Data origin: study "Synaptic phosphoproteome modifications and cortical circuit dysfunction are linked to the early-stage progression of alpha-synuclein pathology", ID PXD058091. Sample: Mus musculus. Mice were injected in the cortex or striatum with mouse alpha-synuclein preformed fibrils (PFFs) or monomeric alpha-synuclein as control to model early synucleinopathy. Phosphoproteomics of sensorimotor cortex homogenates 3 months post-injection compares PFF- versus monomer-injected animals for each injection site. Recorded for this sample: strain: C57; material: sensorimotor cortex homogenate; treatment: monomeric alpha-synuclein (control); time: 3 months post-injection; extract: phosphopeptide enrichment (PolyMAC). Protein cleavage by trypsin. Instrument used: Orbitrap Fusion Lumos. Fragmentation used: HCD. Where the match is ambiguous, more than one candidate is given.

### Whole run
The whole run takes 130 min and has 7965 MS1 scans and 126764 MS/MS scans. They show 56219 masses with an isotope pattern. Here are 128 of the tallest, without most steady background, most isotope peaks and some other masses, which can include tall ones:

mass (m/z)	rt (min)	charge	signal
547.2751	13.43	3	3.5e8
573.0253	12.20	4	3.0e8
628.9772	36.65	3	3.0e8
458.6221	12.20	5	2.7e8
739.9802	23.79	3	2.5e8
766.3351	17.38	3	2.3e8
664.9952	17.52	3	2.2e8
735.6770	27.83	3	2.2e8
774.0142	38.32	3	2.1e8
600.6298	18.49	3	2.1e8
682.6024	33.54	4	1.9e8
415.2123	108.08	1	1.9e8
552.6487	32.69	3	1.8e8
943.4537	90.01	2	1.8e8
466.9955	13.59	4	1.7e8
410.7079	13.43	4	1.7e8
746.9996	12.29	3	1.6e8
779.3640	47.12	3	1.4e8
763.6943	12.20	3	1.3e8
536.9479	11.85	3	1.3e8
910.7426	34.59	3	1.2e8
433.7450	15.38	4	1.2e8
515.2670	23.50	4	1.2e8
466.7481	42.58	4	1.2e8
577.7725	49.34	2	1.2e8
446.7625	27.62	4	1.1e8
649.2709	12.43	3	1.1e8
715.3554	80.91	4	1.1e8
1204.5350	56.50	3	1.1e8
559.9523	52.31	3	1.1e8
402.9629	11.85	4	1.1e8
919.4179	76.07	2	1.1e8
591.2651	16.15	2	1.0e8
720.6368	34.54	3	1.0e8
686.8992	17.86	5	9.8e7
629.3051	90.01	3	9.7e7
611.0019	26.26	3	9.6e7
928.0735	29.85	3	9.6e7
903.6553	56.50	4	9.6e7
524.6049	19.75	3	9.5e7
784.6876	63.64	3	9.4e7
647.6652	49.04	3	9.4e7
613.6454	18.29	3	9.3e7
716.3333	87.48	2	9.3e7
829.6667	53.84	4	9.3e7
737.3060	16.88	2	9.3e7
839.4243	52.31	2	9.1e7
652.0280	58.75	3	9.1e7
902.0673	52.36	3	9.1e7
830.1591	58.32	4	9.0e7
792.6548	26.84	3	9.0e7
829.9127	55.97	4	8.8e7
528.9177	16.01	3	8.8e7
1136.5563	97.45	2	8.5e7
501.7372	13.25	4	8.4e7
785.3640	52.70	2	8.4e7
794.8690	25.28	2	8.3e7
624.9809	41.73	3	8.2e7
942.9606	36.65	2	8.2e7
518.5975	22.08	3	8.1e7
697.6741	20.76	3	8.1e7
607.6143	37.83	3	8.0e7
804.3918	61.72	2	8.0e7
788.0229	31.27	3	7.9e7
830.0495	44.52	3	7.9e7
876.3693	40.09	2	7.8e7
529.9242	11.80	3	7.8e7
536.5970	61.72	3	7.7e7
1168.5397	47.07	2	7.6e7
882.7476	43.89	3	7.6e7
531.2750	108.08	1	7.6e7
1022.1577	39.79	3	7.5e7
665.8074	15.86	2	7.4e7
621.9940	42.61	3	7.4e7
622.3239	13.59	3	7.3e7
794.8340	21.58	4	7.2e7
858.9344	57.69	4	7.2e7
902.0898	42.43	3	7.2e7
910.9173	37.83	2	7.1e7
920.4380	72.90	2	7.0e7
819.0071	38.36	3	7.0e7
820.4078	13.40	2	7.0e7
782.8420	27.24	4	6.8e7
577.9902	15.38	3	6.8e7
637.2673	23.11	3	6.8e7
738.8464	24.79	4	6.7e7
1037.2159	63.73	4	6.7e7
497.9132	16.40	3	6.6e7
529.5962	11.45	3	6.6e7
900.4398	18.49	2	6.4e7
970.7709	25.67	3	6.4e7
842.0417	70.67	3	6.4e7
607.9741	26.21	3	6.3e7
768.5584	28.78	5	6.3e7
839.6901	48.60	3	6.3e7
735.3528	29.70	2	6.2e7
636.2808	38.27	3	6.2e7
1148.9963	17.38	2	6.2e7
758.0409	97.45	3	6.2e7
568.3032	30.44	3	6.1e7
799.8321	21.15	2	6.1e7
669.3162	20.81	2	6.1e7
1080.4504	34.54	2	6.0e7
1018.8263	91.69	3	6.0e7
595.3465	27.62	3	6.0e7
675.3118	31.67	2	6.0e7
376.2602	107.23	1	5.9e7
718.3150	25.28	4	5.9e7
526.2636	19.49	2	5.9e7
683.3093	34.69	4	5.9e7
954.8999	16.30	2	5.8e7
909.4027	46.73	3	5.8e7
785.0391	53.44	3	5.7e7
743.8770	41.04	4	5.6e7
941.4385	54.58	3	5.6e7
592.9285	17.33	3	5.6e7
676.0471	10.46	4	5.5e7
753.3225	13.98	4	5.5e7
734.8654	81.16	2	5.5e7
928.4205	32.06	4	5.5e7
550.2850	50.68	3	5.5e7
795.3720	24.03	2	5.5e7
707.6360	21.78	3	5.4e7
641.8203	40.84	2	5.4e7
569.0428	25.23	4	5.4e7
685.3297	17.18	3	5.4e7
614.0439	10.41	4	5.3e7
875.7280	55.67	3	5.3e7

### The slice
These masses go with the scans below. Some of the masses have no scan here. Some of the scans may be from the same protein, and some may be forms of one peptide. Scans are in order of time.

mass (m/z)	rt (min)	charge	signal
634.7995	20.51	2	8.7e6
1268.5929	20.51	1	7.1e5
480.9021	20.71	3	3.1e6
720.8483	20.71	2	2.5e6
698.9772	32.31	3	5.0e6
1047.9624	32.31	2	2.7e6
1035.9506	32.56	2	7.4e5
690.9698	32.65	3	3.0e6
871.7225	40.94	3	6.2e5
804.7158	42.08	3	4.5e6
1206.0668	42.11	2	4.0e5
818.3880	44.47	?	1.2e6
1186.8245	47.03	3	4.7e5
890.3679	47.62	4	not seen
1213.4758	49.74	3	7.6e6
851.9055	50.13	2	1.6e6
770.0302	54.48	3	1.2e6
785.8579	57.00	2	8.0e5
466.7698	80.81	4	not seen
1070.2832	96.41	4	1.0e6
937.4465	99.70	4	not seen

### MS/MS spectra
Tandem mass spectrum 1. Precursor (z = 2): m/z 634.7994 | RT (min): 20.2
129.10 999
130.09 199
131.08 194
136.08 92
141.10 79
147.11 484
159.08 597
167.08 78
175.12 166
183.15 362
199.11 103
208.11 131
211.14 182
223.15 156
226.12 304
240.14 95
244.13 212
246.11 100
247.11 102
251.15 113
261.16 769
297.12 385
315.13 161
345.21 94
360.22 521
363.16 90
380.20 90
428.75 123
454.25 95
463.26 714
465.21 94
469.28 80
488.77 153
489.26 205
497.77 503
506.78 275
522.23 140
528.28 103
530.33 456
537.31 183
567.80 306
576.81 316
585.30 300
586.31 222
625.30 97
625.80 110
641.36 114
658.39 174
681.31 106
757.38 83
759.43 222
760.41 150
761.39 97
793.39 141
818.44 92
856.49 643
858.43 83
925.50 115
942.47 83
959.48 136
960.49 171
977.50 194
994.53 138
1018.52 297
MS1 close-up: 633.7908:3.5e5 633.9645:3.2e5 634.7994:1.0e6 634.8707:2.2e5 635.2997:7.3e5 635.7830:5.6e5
Peaks accounted for:
147.11: y1
261.16: y2
360.22: y3
530.33: y5
658.39: y6
759.43: y7
856.49: y8
428.75: y8++
159.08: b2
246.11: b3
129.10: y1-H2O
130.09: y1-NH3
244.13: y2-NH3
641.36: y6-NH3
463.26: y9-H3PO4++
506.78: y10-H3PO4++
315.13: b4-H3PO4
131.08: a2
199.11: int PT
Best hit: TGSS[+79.9663]PTQGIVNK, 99%

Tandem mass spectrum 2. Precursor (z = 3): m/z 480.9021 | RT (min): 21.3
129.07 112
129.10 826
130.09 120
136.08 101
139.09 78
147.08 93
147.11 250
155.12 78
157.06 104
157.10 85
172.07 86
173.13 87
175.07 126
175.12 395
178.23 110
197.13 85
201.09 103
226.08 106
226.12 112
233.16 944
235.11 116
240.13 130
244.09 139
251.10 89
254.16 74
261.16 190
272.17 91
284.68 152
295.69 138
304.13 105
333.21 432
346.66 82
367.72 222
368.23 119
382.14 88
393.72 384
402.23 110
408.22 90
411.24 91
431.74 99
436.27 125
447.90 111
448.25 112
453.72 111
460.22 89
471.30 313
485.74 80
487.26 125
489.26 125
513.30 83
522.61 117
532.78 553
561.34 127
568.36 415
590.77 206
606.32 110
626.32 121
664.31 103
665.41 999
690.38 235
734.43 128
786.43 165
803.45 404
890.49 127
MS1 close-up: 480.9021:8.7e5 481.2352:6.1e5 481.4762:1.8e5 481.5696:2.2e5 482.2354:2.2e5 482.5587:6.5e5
Peaks accounted for:
175.12: y1
471.30: y4
568.36: y5
284.68: y5++
665.41: y6
333.21: y6++
460.22: y8++
590.77: y11++
664.31: y12++
261.16: b2
734.43: y7-H3PO4
367.72: y7-H3PO4++
411.24: y8-H3PO4++
233.16: a2
Best hit: LFSSSSS[+79.9663]PPPAKR, 98%

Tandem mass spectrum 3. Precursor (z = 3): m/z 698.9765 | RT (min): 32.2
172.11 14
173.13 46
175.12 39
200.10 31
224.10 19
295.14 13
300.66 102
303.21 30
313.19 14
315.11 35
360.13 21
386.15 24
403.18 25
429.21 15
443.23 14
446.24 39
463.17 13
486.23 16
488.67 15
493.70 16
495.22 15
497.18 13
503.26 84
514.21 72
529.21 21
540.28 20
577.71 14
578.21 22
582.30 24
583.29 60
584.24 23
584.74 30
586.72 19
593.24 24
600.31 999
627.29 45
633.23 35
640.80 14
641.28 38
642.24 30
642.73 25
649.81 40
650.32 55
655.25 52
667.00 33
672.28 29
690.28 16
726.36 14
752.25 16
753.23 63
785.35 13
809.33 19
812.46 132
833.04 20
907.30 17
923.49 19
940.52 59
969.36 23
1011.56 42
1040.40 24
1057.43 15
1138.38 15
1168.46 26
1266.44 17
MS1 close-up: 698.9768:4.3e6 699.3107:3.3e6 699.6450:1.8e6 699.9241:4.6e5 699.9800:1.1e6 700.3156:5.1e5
Peaks accounted for:
175.12: y1
446.24: y4
503.26: y5
600.31: y6
300.66: y6++
812.46: y8
940.52: y9
1011.56: y10
578.21: b10++
429.21: y4-NH3
486.23: y5-NH3
582.30: y6-H2O
583.29: y6-NH3
923.49: y9-NH3
463.17: b4-H2O
672.28: b6-H3PO4
752.25: b6-H2O
753.23: b6-NH3
907.30: b8-NH3
493.70: b9-H3PO4++
1057.43: b10-H3PO4
1138.38: b10-NH3
529.21: b10-H3PO4++
1266.44: b11-NH3
593.24: b11-H3PO4++
633.23: b11-H2O++
172.11: int AQ-CO
200.10: int AQ
313.19: int AQL
315.11: int C[+57.0215]PG
360.13: int C[+57.0215]AQ
386.15: int PGC[+57.0215]A
514.21: int PGC[+57.0215]AQ
Best hit: QGS[+79.9663]KEC[+57.0215]PGC[+57.0215]AQLVPGPSSR, 90%

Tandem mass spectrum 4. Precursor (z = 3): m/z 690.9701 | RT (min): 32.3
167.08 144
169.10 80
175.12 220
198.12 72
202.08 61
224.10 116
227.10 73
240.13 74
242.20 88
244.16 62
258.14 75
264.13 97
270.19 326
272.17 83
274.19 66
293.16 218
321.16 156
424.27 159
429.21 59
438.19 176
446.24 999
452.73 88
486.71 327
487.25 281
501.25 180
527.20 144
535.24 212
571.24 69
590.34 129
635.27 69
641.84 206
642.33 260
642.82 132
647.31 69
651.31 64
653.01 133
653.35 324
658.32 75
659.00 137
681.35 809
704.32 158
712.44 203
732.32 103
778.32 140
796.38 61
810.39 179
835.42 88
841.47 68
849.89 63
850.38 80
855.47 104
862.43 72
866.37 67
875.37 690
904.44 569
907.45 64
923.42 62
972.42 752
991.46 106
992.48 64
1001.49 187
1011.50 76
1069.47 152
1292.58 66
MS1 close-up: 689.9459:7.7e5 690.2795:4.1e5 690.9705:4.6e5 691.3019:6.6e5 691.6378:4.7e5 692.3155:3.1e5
Peaks accounted for:
175.12: y1
446.24: y4
778.32: y7
875.37: y8
438.19: y8++
972.42: y9
486.71: y9++
1069.47: y10
535.24: y10++
270.19: b2
424.27: b4
681.35: b6
835.42: b8
429.21: y4-NH3
1292.58: y13-H3PO4
904.44: b9-H3PO4
452.73: b9-H3PO4++
1001.49: b10-H3PO4
501.25: b10-H3PO4++
242.20: a2
653.35: a6
527.20: int PPC[+57.0215]GD
Best hit: RLPGPC[+57.0215]PGS[+79.9663]PPPC[+57.0215]GDPSSR, 99%

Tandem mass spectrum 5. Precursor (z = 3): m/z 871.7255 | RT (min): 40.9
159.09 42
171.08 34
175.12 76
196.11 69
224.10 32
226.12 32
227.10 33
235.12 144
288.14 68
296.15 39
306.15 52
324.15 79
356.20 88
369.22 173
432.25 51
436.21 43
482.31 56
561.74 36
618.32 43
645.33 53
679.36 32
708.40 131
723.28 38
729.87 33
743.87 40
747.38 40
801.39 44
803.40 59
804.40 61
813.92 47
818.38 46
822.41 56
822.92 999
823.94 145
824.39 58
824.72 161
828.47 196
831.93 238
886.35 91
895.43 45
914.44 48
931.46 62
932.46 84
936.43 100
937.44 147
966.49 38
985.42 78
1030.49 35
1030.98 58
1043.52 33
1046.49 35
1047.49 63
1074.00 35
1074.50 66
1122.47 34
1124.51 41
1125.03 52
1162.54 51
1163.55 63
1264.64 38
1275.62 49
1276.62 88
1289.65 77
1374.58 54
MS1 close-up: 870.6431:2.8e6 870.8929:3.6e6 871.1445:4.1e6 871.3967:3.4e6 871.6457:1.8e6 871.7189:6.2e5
Peaks accounted for:
436.21: y4
723.28: y7
886.35: y8
985.42: y9
1122.47: y10
561.74: y10++
937.44: y18++
1030.49: y20++
1074.00: y21++
1124.51: y22++
171.08: b2-H3PO4
1074.50: y21++ M+1
Best hit: TS[+79.9663]PTSGEGTRPGGIIHVYGDDSSDK, 70%; or T[+79.9663]SPTSGEGTRPGGIIHVYGDDSSDK, 20%

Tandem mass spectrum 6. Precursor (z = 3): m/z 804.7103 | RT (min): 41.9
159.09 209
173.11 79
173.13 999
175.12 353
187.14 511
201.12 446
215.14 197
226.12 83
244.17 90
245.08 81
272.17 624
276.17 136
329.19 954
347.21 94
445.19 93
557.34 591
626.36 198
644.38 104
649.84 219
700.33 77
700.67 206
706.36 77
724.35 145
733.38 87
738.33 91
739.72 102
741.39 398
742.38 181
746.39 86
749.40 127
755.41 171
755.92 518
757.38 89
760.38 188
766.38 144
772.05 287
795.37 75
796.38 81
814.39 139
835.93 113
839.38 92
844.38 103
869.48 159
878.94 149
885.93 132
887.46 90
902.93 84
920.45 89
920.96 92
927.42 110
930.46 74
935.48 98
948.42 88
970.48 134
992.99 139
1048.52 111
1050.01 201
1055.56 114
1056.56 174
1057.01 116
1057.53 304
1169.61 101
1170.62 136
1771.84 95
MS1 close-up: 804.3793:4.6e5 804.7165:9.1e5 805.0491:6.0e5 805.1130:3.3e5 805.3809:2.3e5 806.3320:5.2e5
Peaks accounted for:
175.12: y1
276.17: y2
347.21: y3
557.34: y5
927.42: y15++
201.12: b2
445.19: b4
329.19: y3-H2O
626.36: y6-H3PO4
741.39: y7-H3PO4
869.48: y8-H3PO4
1055.56: y9-H3PO4
757.38: y13-H3PO4++
814.39: y14-H3PO4++
1057.01: y18-H3PO4++
173.13: a2
245.08: int ED
159.09: Imm-W
1056.56: y9-H3PO4 M+1
Best hit: TVEDLKNNESQWKDS[+79.9663]PLATR isolated at M+1, 98%

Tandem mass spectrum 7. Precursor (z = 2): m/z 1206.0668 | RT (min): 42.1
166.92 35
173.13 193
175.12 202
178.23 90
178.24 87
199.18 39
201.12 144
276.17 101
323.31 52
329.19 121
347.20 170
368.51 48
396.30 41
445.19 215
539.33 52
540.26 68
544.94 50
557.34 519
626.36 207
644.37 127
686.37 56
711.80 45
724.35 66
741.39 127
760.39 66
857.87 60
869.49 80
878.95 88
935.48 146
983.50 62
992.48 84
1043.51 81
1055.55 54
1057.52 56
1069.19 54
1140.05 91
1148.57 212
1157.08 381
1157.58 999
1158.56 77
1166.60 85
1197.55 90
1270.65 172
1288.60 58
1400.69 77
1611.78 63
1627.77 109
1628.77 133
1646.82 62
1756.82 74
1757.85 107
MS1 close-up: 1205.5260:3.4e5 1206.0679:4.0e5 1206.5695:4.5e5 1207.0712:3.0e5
Peaks accounted for:
175.12: y1
276.17: y2
347.20: y3
557.34: y5
724.35: y6
201.12: b2
445.19: b4
686.37: b6
1043.51: b9
329.19: y3-H2O
539.33: y5-H2O
626.36: y6-H3PO4
741.39: y7-H3PO4
869.49: y8-H3PO4
1270.65: y11-H3PO4
1627.77: y14-H3PO4
1756.82: b15-H3PO4
173.13: a2
1157.08: parent-H3PO4++
1197.55: parent-NH3++
1157.58: parent-H3PO4++ M+1
1628.77: y14-H3PO4 M+1
Best hit: TVEDLKNNESQWKDS[+79.9663]PLATR, 99%

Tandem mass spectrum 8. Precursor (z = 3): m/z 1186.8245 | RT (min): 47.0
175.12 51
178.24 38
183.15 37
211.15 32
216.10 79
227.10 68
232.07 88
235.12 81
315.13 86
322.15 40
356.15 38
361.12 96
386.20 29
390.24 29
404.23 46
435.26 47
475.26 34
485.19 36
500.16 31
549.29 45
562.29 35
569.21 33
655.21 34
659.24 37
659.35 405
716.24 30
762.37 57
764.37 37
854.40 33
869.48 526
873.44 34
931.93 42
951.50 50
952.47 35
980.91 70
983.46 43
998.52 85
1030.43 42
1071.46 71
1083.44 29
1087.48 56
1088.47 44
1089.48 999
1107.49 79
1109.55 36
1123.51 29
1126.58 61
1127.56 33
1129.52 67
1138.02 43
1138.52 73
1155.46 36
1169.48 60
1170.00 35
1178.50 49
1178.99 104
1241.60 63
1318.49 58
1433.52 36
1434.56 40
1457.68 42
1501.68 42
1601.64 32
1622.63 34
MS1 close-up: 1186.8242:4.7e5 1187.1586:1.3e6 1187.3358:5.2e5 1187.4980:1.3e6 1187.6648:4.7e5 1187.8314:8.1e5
Peaks accounted for:
175.12: y1
404.23: y4
475.26: y5
562.29: y6
659.35: y7
869.48: y9
998.52: y10
1126.58: y11
1241.60: y12
1457.68: y14
216.10: b2
1155.46: b10
1433.52: b12
1109.55: y11-NH3
1601.64: b14-H2O
Best hit: SQSELDDQHDYDSVAS[+79.9663]DEDTDQEPLPSAGATR, 40%; or SQSELDDQHDYDS[+79.9663]VASDEDTDQEPLPSAGATR, 40%; or SQS[+79.9663]ELDDQHDYDSVASDEDTDQEPLPSAGATR, 10%

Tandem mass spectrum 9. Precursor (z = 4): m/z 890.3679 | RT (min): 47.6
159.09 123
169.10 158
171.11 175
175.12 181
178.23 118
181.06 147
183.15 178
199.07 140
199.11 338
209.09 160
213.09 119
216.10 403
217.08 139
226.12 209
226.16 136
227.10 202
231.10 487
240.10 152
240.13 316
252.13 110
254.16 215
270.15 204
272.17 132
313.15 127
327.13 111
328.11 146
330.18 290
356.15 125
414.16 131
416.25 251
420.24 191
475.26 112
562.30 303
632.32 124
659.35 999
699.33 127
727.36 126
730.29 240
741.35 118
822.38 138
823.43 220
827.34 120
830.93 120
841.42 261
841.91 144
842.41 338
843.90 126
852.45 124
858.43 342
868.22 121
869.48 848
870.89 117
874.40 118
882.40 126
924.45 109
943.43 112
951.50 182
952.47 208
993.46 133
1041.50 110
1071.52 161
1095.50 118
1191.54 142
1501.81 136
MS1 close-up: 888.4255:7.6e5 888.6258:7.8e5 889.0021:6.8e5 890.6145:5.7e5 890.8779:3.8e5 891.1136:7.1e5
Peaks accounted for:
175.12: y1
475.26: y5
562.30: y6
659.35: y7
330.18: y7++
869.48: y9
216.10: b2
852.45: y9-NH3
199.07: b2-NH3
414.16: b4-H2O
313.15: int PSAG
Best hit: SQSELDDQHDYDS[+79.9663]VASDEDTDQEPLPSAGATR, 15%; or SQS[+79.9663]ELDDQHDYDSVASDEDTDQEPLPSAGATR, 15%; or SQSELDDQHDYDSVAS[+79.9663]DEDTDQEPLPSAGATR, 10%; or SQSELDDQHDY[+79.9663]DSVASDEDTDQEPLPSAGATR, 10%

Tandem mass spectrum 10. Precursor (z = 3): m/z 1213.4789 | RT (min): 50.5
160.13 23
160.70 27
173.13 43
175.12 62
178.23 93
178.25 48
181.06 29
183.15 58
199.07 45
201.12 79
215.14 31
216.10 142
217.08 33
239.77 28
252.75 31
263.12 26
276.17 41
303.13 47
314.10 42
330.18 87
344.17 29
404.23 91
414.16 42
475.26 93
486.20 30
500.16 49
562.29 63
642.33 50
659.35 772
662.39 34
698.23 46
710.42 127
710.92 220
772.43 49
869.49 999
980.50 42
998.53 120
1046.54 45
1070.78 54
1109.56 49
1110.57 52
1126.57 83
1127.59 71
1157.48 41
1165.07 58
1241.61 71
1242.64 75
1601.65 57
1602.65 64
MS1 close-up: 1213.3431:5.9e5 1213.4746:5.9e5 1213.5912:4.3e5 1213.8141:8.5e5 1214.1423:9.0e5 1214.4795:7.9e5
Peaks accounted for:
175.12: y1
276.17: y2
404.23: y4
475.26: y5
562.29: y6
659.35: y7
330.18: y7++
772.43: y8
869.49: y9
998.53: y10
1241.61: y12
216.10: b2
303.13: b3
642.33: y7-NH3
1109.56: y11-NH3
199.07: b2-NH3
414.16: b4-H2O
1601.65: b14-H3PO4
217.08: int SE
1110.57: y11-NH3 M+1
1602.65: b14-H3PO4 M+1
Best hit: SQSELDDQHDYDS[+79.9663]VAS[+79.9663]DEDTDQEPLPSAGATR, 50%; or SQSELDDQHDYDS[+79.9663]VASDEDT[+79.9663]DQEPLPSAGATR, 10%; or SQS[+79.9663]ELDDQHDYDSVAS[+79.9663]DEDTDQEPLPSAGATR, 5%; or SQSELDDQHDY[+79.9663]DSVAS[+79.9663]DEDTDQEPLPSAGATR, 5%

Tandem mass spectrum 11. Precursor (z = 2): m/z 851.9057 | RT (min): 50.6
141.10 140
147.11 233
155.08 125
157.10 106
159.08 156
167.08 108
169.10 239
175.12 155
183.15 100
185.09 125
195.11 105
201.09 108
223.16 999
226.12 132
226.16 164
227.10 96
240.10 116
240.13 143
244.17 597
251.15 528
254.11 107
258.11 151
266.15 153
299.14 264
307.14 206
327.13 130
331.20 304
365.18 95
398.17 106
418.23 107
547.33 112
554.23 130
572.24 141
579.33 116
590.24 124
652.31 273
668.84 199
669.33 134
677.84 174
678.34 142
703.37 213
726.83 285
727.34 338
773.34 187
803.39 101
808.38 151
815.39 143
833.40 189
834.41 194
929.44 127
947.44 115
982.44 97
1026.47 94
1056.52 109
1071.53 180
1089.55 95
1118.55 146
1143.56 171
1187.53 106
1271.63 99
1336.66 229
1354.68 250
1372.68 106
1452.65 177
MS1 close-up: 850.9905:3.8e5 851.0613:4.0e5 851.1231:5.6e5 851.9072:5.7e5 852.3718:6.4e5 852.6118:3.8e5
Peaks accounted for:
147.11: y1
307.14: y2
652.31: y5
1187.53: y10
1452.65: y13
726.83: y13++
251.15: b2
1089.55: y10-H3PO4
1354.68: y13-H3PO4
677.84: y13-H3PO4++
223.16: a2
266.15: int PPA
547.33: int PPAPLA
727.34: y13++ M+1
Best hit: HIPPAPLASS[+79.9663]PTFC[+57.0215]K, 60%; or HIPPAPLAS[+79.9663]SPTFC[+57.0215]K, 30%

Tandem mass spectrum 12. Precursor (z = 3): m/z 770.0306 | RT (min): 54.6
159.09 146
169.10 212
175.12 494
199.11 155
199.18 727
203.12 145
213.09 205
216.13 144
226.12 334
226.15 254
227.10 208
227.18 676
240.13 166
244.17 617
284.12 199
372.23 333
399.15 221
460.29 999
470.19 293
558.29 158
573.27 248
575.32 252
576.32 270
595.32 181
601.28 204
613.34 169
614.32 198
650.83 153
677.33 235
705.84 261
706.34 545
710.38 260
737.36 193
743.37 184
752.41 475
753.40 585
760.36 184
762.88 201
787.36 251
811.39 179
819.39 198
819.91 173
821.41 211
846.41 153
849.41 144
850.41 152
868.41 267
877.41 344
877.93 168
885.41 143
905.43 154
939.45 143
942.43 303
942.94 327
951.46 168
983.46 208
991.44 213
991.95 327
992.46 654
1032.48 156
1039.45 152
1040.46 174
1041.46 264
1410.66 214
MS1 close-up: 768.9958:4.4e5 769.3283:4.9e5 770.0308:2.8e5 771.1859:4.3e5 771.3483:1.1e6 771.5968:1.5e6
Peaks accounted for:
175.12: y1
1041.46: y18++
227.18: b2
613.34: b7
760.36: b8
1410.66: b13
1040.46: y8-H2O
992.46: y18-H3PO4++
595.32: b7-H2O
199.18: a2
737.36: parent-H3PO4+++
Best hit: LLNSGGAM[+15.9949]EFTIC[+57.0215]KS[+79.9663]DIVTR, 30%; or LLNSGGAM[+15.9949]EFT[+79.9663]IC[+57.0215]KSDIVTR, 5%

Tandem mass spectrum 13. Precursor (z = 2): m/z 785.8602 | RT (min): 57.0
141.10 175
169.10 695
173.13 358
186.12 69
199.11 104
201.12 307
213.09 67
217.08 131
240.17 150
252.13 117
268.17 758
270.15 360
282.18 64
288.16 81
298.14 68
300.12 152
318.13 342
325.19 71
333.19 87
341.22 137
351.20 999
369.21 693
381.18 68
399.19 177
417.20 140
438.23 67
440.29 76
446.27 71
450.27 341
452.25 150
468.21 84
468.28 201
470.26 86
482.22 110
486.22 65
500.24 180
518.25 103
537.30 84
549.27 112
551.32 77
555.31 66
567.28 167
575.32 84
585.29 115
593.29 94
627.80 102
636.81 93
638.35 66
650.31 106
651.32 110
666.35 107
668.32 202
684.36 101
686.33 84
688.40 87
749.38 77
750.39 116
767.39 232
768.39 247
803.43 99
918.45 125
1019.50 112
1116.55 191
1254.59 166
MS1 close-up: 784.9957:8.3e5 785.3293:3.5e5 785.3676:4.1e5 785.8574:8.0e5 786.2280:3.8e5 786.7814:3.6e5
Peaks accounted for:
333.19: y3
446.27: y4
575.32: y5
688.40: y6
803.43: y7
918.45: y8
201.12: b2
288.16: b3
593.29: y11-H3PO4++
636.81: y12-H3PO4++
270.15: b3-H2O
173.13: a2
Best hit: SLSSPT[+79.9663]DN[+0.9840]LELSAR, 80%

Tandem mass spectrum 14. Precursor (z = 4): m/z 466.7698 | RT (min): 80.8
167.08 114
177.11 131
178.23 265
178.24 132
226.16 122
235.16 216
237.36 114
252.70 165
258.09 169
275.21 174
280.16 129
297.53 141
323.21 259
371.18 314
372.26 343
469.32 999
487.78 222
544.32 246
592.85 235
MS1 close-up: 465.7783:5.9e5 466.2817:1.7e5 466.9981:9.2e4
Peaks accounted for:
275.21: y2
372.26: y3
469.32: y4
235.16: y4++
592.85: y10++
371.18: b3
544.32: b10-H3PO4++
226.16: int PK
258.09: int PC[+57.0215]
323.21: int PPK
Best hit: LPC[+57.0215]LPVKLS[+79.9663]PPLPPKK, 90%

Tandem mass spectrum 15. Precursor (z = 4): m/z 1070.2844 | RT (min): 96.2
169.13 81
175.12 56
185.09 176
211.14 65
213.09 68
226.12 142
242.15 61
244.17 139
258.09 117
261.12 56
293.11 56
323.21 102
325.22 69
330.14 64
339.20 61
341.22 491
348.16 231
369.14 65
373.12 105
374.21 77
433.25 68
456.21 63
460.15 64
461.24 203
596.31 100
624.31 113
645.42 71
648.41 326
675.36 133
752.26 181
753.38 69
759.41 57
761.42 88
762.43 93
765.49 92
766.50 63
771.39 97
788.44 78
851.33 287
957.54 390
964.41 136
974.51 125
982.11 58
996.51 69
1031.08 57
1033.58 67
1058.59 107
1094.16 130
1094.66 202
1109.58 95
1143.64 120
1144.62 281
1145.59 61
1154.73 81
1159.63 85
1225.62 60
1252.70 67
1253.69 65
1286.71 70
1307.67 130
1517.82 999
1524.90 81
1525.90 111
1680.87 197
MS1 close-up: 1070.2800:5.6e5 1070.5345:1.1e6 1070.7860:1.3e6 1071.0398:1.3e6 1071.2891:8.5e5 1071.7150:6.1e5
Peaks accounted for:
244.17: y2
341.22: y3
648.41: y6
1252.70: y11
762.43: y21+++
213.09: b2
373.12: b3
460.15: b4
752.26: b6
851.33: b7
964.41: b8
323.21: y3-H2O
1154.73: y11-H3PO4
1524.90: y14-H3PO4
1094.16: y21-H3PO4++
185.09: a2
226.12: int PGA
325.22: int PVK
1094.66: y21-H3PO4++ M+1
1525.90: y14-H3PO4 M+1
Best hit: DPC[+57.0215]SYEVLQASDIMDGPDPGAPVKLPC[+57.0215]LPVKLS[+79.9663]PPLPPK, 90%
Probably mixed in: SPYLYPLYGLGELPQGFAR/2 at m/z 1071.06, with y1 175.12, b3 348.16, b4 461.24, b5 624.31, y6 675.36, y7 788.44, y9 974.51, y11 1144.62, y12 1307.67, y14 1517.82, y15 1680.87

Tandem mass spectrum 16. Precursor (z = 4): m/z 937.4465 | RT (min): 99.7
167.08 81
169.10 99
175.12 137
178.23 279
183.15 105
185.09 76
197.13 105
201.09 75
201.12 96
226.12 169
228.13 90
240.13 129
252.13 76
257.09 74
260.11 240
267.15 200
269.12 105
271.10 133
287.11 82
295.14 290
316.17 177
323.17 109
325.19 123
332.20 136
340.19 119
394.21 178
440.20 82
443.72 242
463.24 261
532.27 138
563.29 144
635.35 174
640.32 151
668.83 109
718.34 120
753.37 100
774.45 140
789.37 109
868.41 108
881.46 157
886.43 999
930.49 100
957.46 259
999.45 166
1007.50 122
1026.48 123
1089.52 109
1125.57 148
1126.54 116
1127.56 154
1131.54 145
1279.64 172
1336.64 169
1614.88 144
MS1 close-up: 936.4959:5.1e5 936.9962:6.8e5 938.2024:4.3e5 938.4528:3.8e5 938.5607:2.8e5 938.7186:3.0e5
Peaks accounted for:
332.20: y3
532.27: y5
718.34: y7
789.37: y8
886.43: y9
443.72: y9++
957.46: y10
1125.57: y12
563.29: y12++
1279.64: y14
640.32: y14++
1336.64: y15
668.83: y15++
295.14: b2
394.21: b3
868.41: y9-H2O
463.24: b4-H2O
267.15: a2
167.08: int PS-H2O
169.10: int PA
185.09: int PS
197.13: int VP
201.09: int AE
226.12: int GPA
228.13: int LN
240.13: int PAA
252.13: int PGP
269.12: int PGN
323.17: int PGPA
Best hit: FFVSVPGNVLATLNGSVLDS[+79.9663]PSEGPGPAAPAADAEGQK, 50%; or FFVSVPGNVLATLNGS[+79.9663]VLDSPSEGPGPAAPAADAEGQK, 15%; or FFVSVPGNVLAT[+79.9663]LNGSVLDSPSEGPGPAAPAADAEGQK, 10%; or FFVSVPGNVLATLNGSVLDSPS[+79.9663]EGPGPAAPAADAEGQK, 5%

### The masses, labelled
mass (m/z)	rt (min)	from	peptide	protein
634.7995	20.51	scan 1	TGSS[+79.9663]PTQGIVNK	Mapk8ip3
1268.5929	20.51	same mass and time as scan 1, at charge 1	TGSS[+79.9663]PTQGIVNK	Mapk8ip3
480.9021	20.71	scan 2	LFSSSSS[+79.9663]PPPAKR	Mapk8ip3
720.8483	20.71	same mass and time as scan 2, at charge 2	LFSSSSS[+79.9663]PPPAKR	Mapk8ip3
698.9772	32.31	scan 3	QGS[+79.9663]KEC[+57.0215]PGC[+57.0215]AQLVPGPSSR	Nsmf
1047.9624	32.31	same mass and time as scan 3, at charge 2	QGS[+79.9663]KEC[+57.0215]PGC[+57.0215]AQLVPGPSSR	Nsmf
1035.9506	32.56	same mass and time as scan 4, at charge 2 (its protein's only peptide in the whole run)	RLPGPC[+57.0215]PGS[+79.9663]PPPC[+57.0215]GDPSSR	Cabp1 (rests on one peptide)
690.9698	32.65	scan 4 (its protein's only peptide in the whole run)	RLPGPC[+57.0215]PGS[+79.9663]PPPC[+57.0215]GDPSSR	Cabp1 (rests on one peptide)
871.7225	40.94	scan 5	TS[+79.9663]PTSGEGTRPGGIIHVYGDDSSDK (site uncertain)	Mapk8ip3
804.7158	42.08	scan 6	TVEDLKNNESQWKDS[+79.9663]PLATR isolated at M+1	Ube4b
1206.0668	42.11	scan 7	TVEDLKNNESQWKDS[+79.9663]PLATR	Ube4b
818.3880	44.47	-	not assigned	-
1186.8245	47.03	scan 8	SQSELDDQHDYDSVAS[+79.9663]DEDTDQEPLPSAGATR (site uncertain)	Git1
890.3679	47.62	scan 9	SQSELDDQHDYDS[+79.9663]VASDEDTDQEPLPSAGATR (only a guess)	Git1, if the peptide is right
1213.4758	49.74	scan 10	SQSELDDQHDYDS[+79.9663]VAS[+79.9663]DEDTDQEPLPSAGATR (uncertain)	Git1, if the peptide is right
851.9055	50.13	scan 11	HIPPAPLASS[+79.9663]PTFC[+57.0215]K (site uncertain)	Kcnc2
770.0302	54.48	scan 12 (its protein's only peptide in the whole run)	LLNSGGAM[+15.9949]EFTIC[+57.0215]KS[+79.9663]DIVTR (only a guess)	Card11, if the peptide is right (rests on one peptide)
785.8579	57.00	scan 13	SLSSPT[+79.9663]DN[+0.9840]LELSAR (uncertain)	Git1, if the peptide is right
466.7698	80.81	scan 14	LPC[+57.0215]LPVKLS[+79.9663]PPLPPKK	Phactr1
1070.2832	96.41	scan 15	DPC[+57.0215]SYEVLQASDIMDGPDPGAPVKLPC[+57.0215]LPVKLS[+79.9663]PPLPPK	Phactr1
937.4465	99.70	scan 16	FFVSVPGNVLATLNGSVLDS[+79.9663]PSEGPGPAAPAADAEGQK (site uncertain)	Mapk8ip3

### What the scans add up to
- Scans 1, 2, 5 and 16: 4 peptides of C-Jun-amino-terminal kinase-interacting protein 3 (Mapk8ip3, Q9ESN9). These scans cover residues 363-374, 580-592, 1191-1215 and 1242-1279 of its 1337 residues.
- Scans 14 and 15: 2 peptides of Phosphatase and actin regulator 1 (Phactr1, Q2M3X8). These scans cover residues 205-244 of its 580 residues.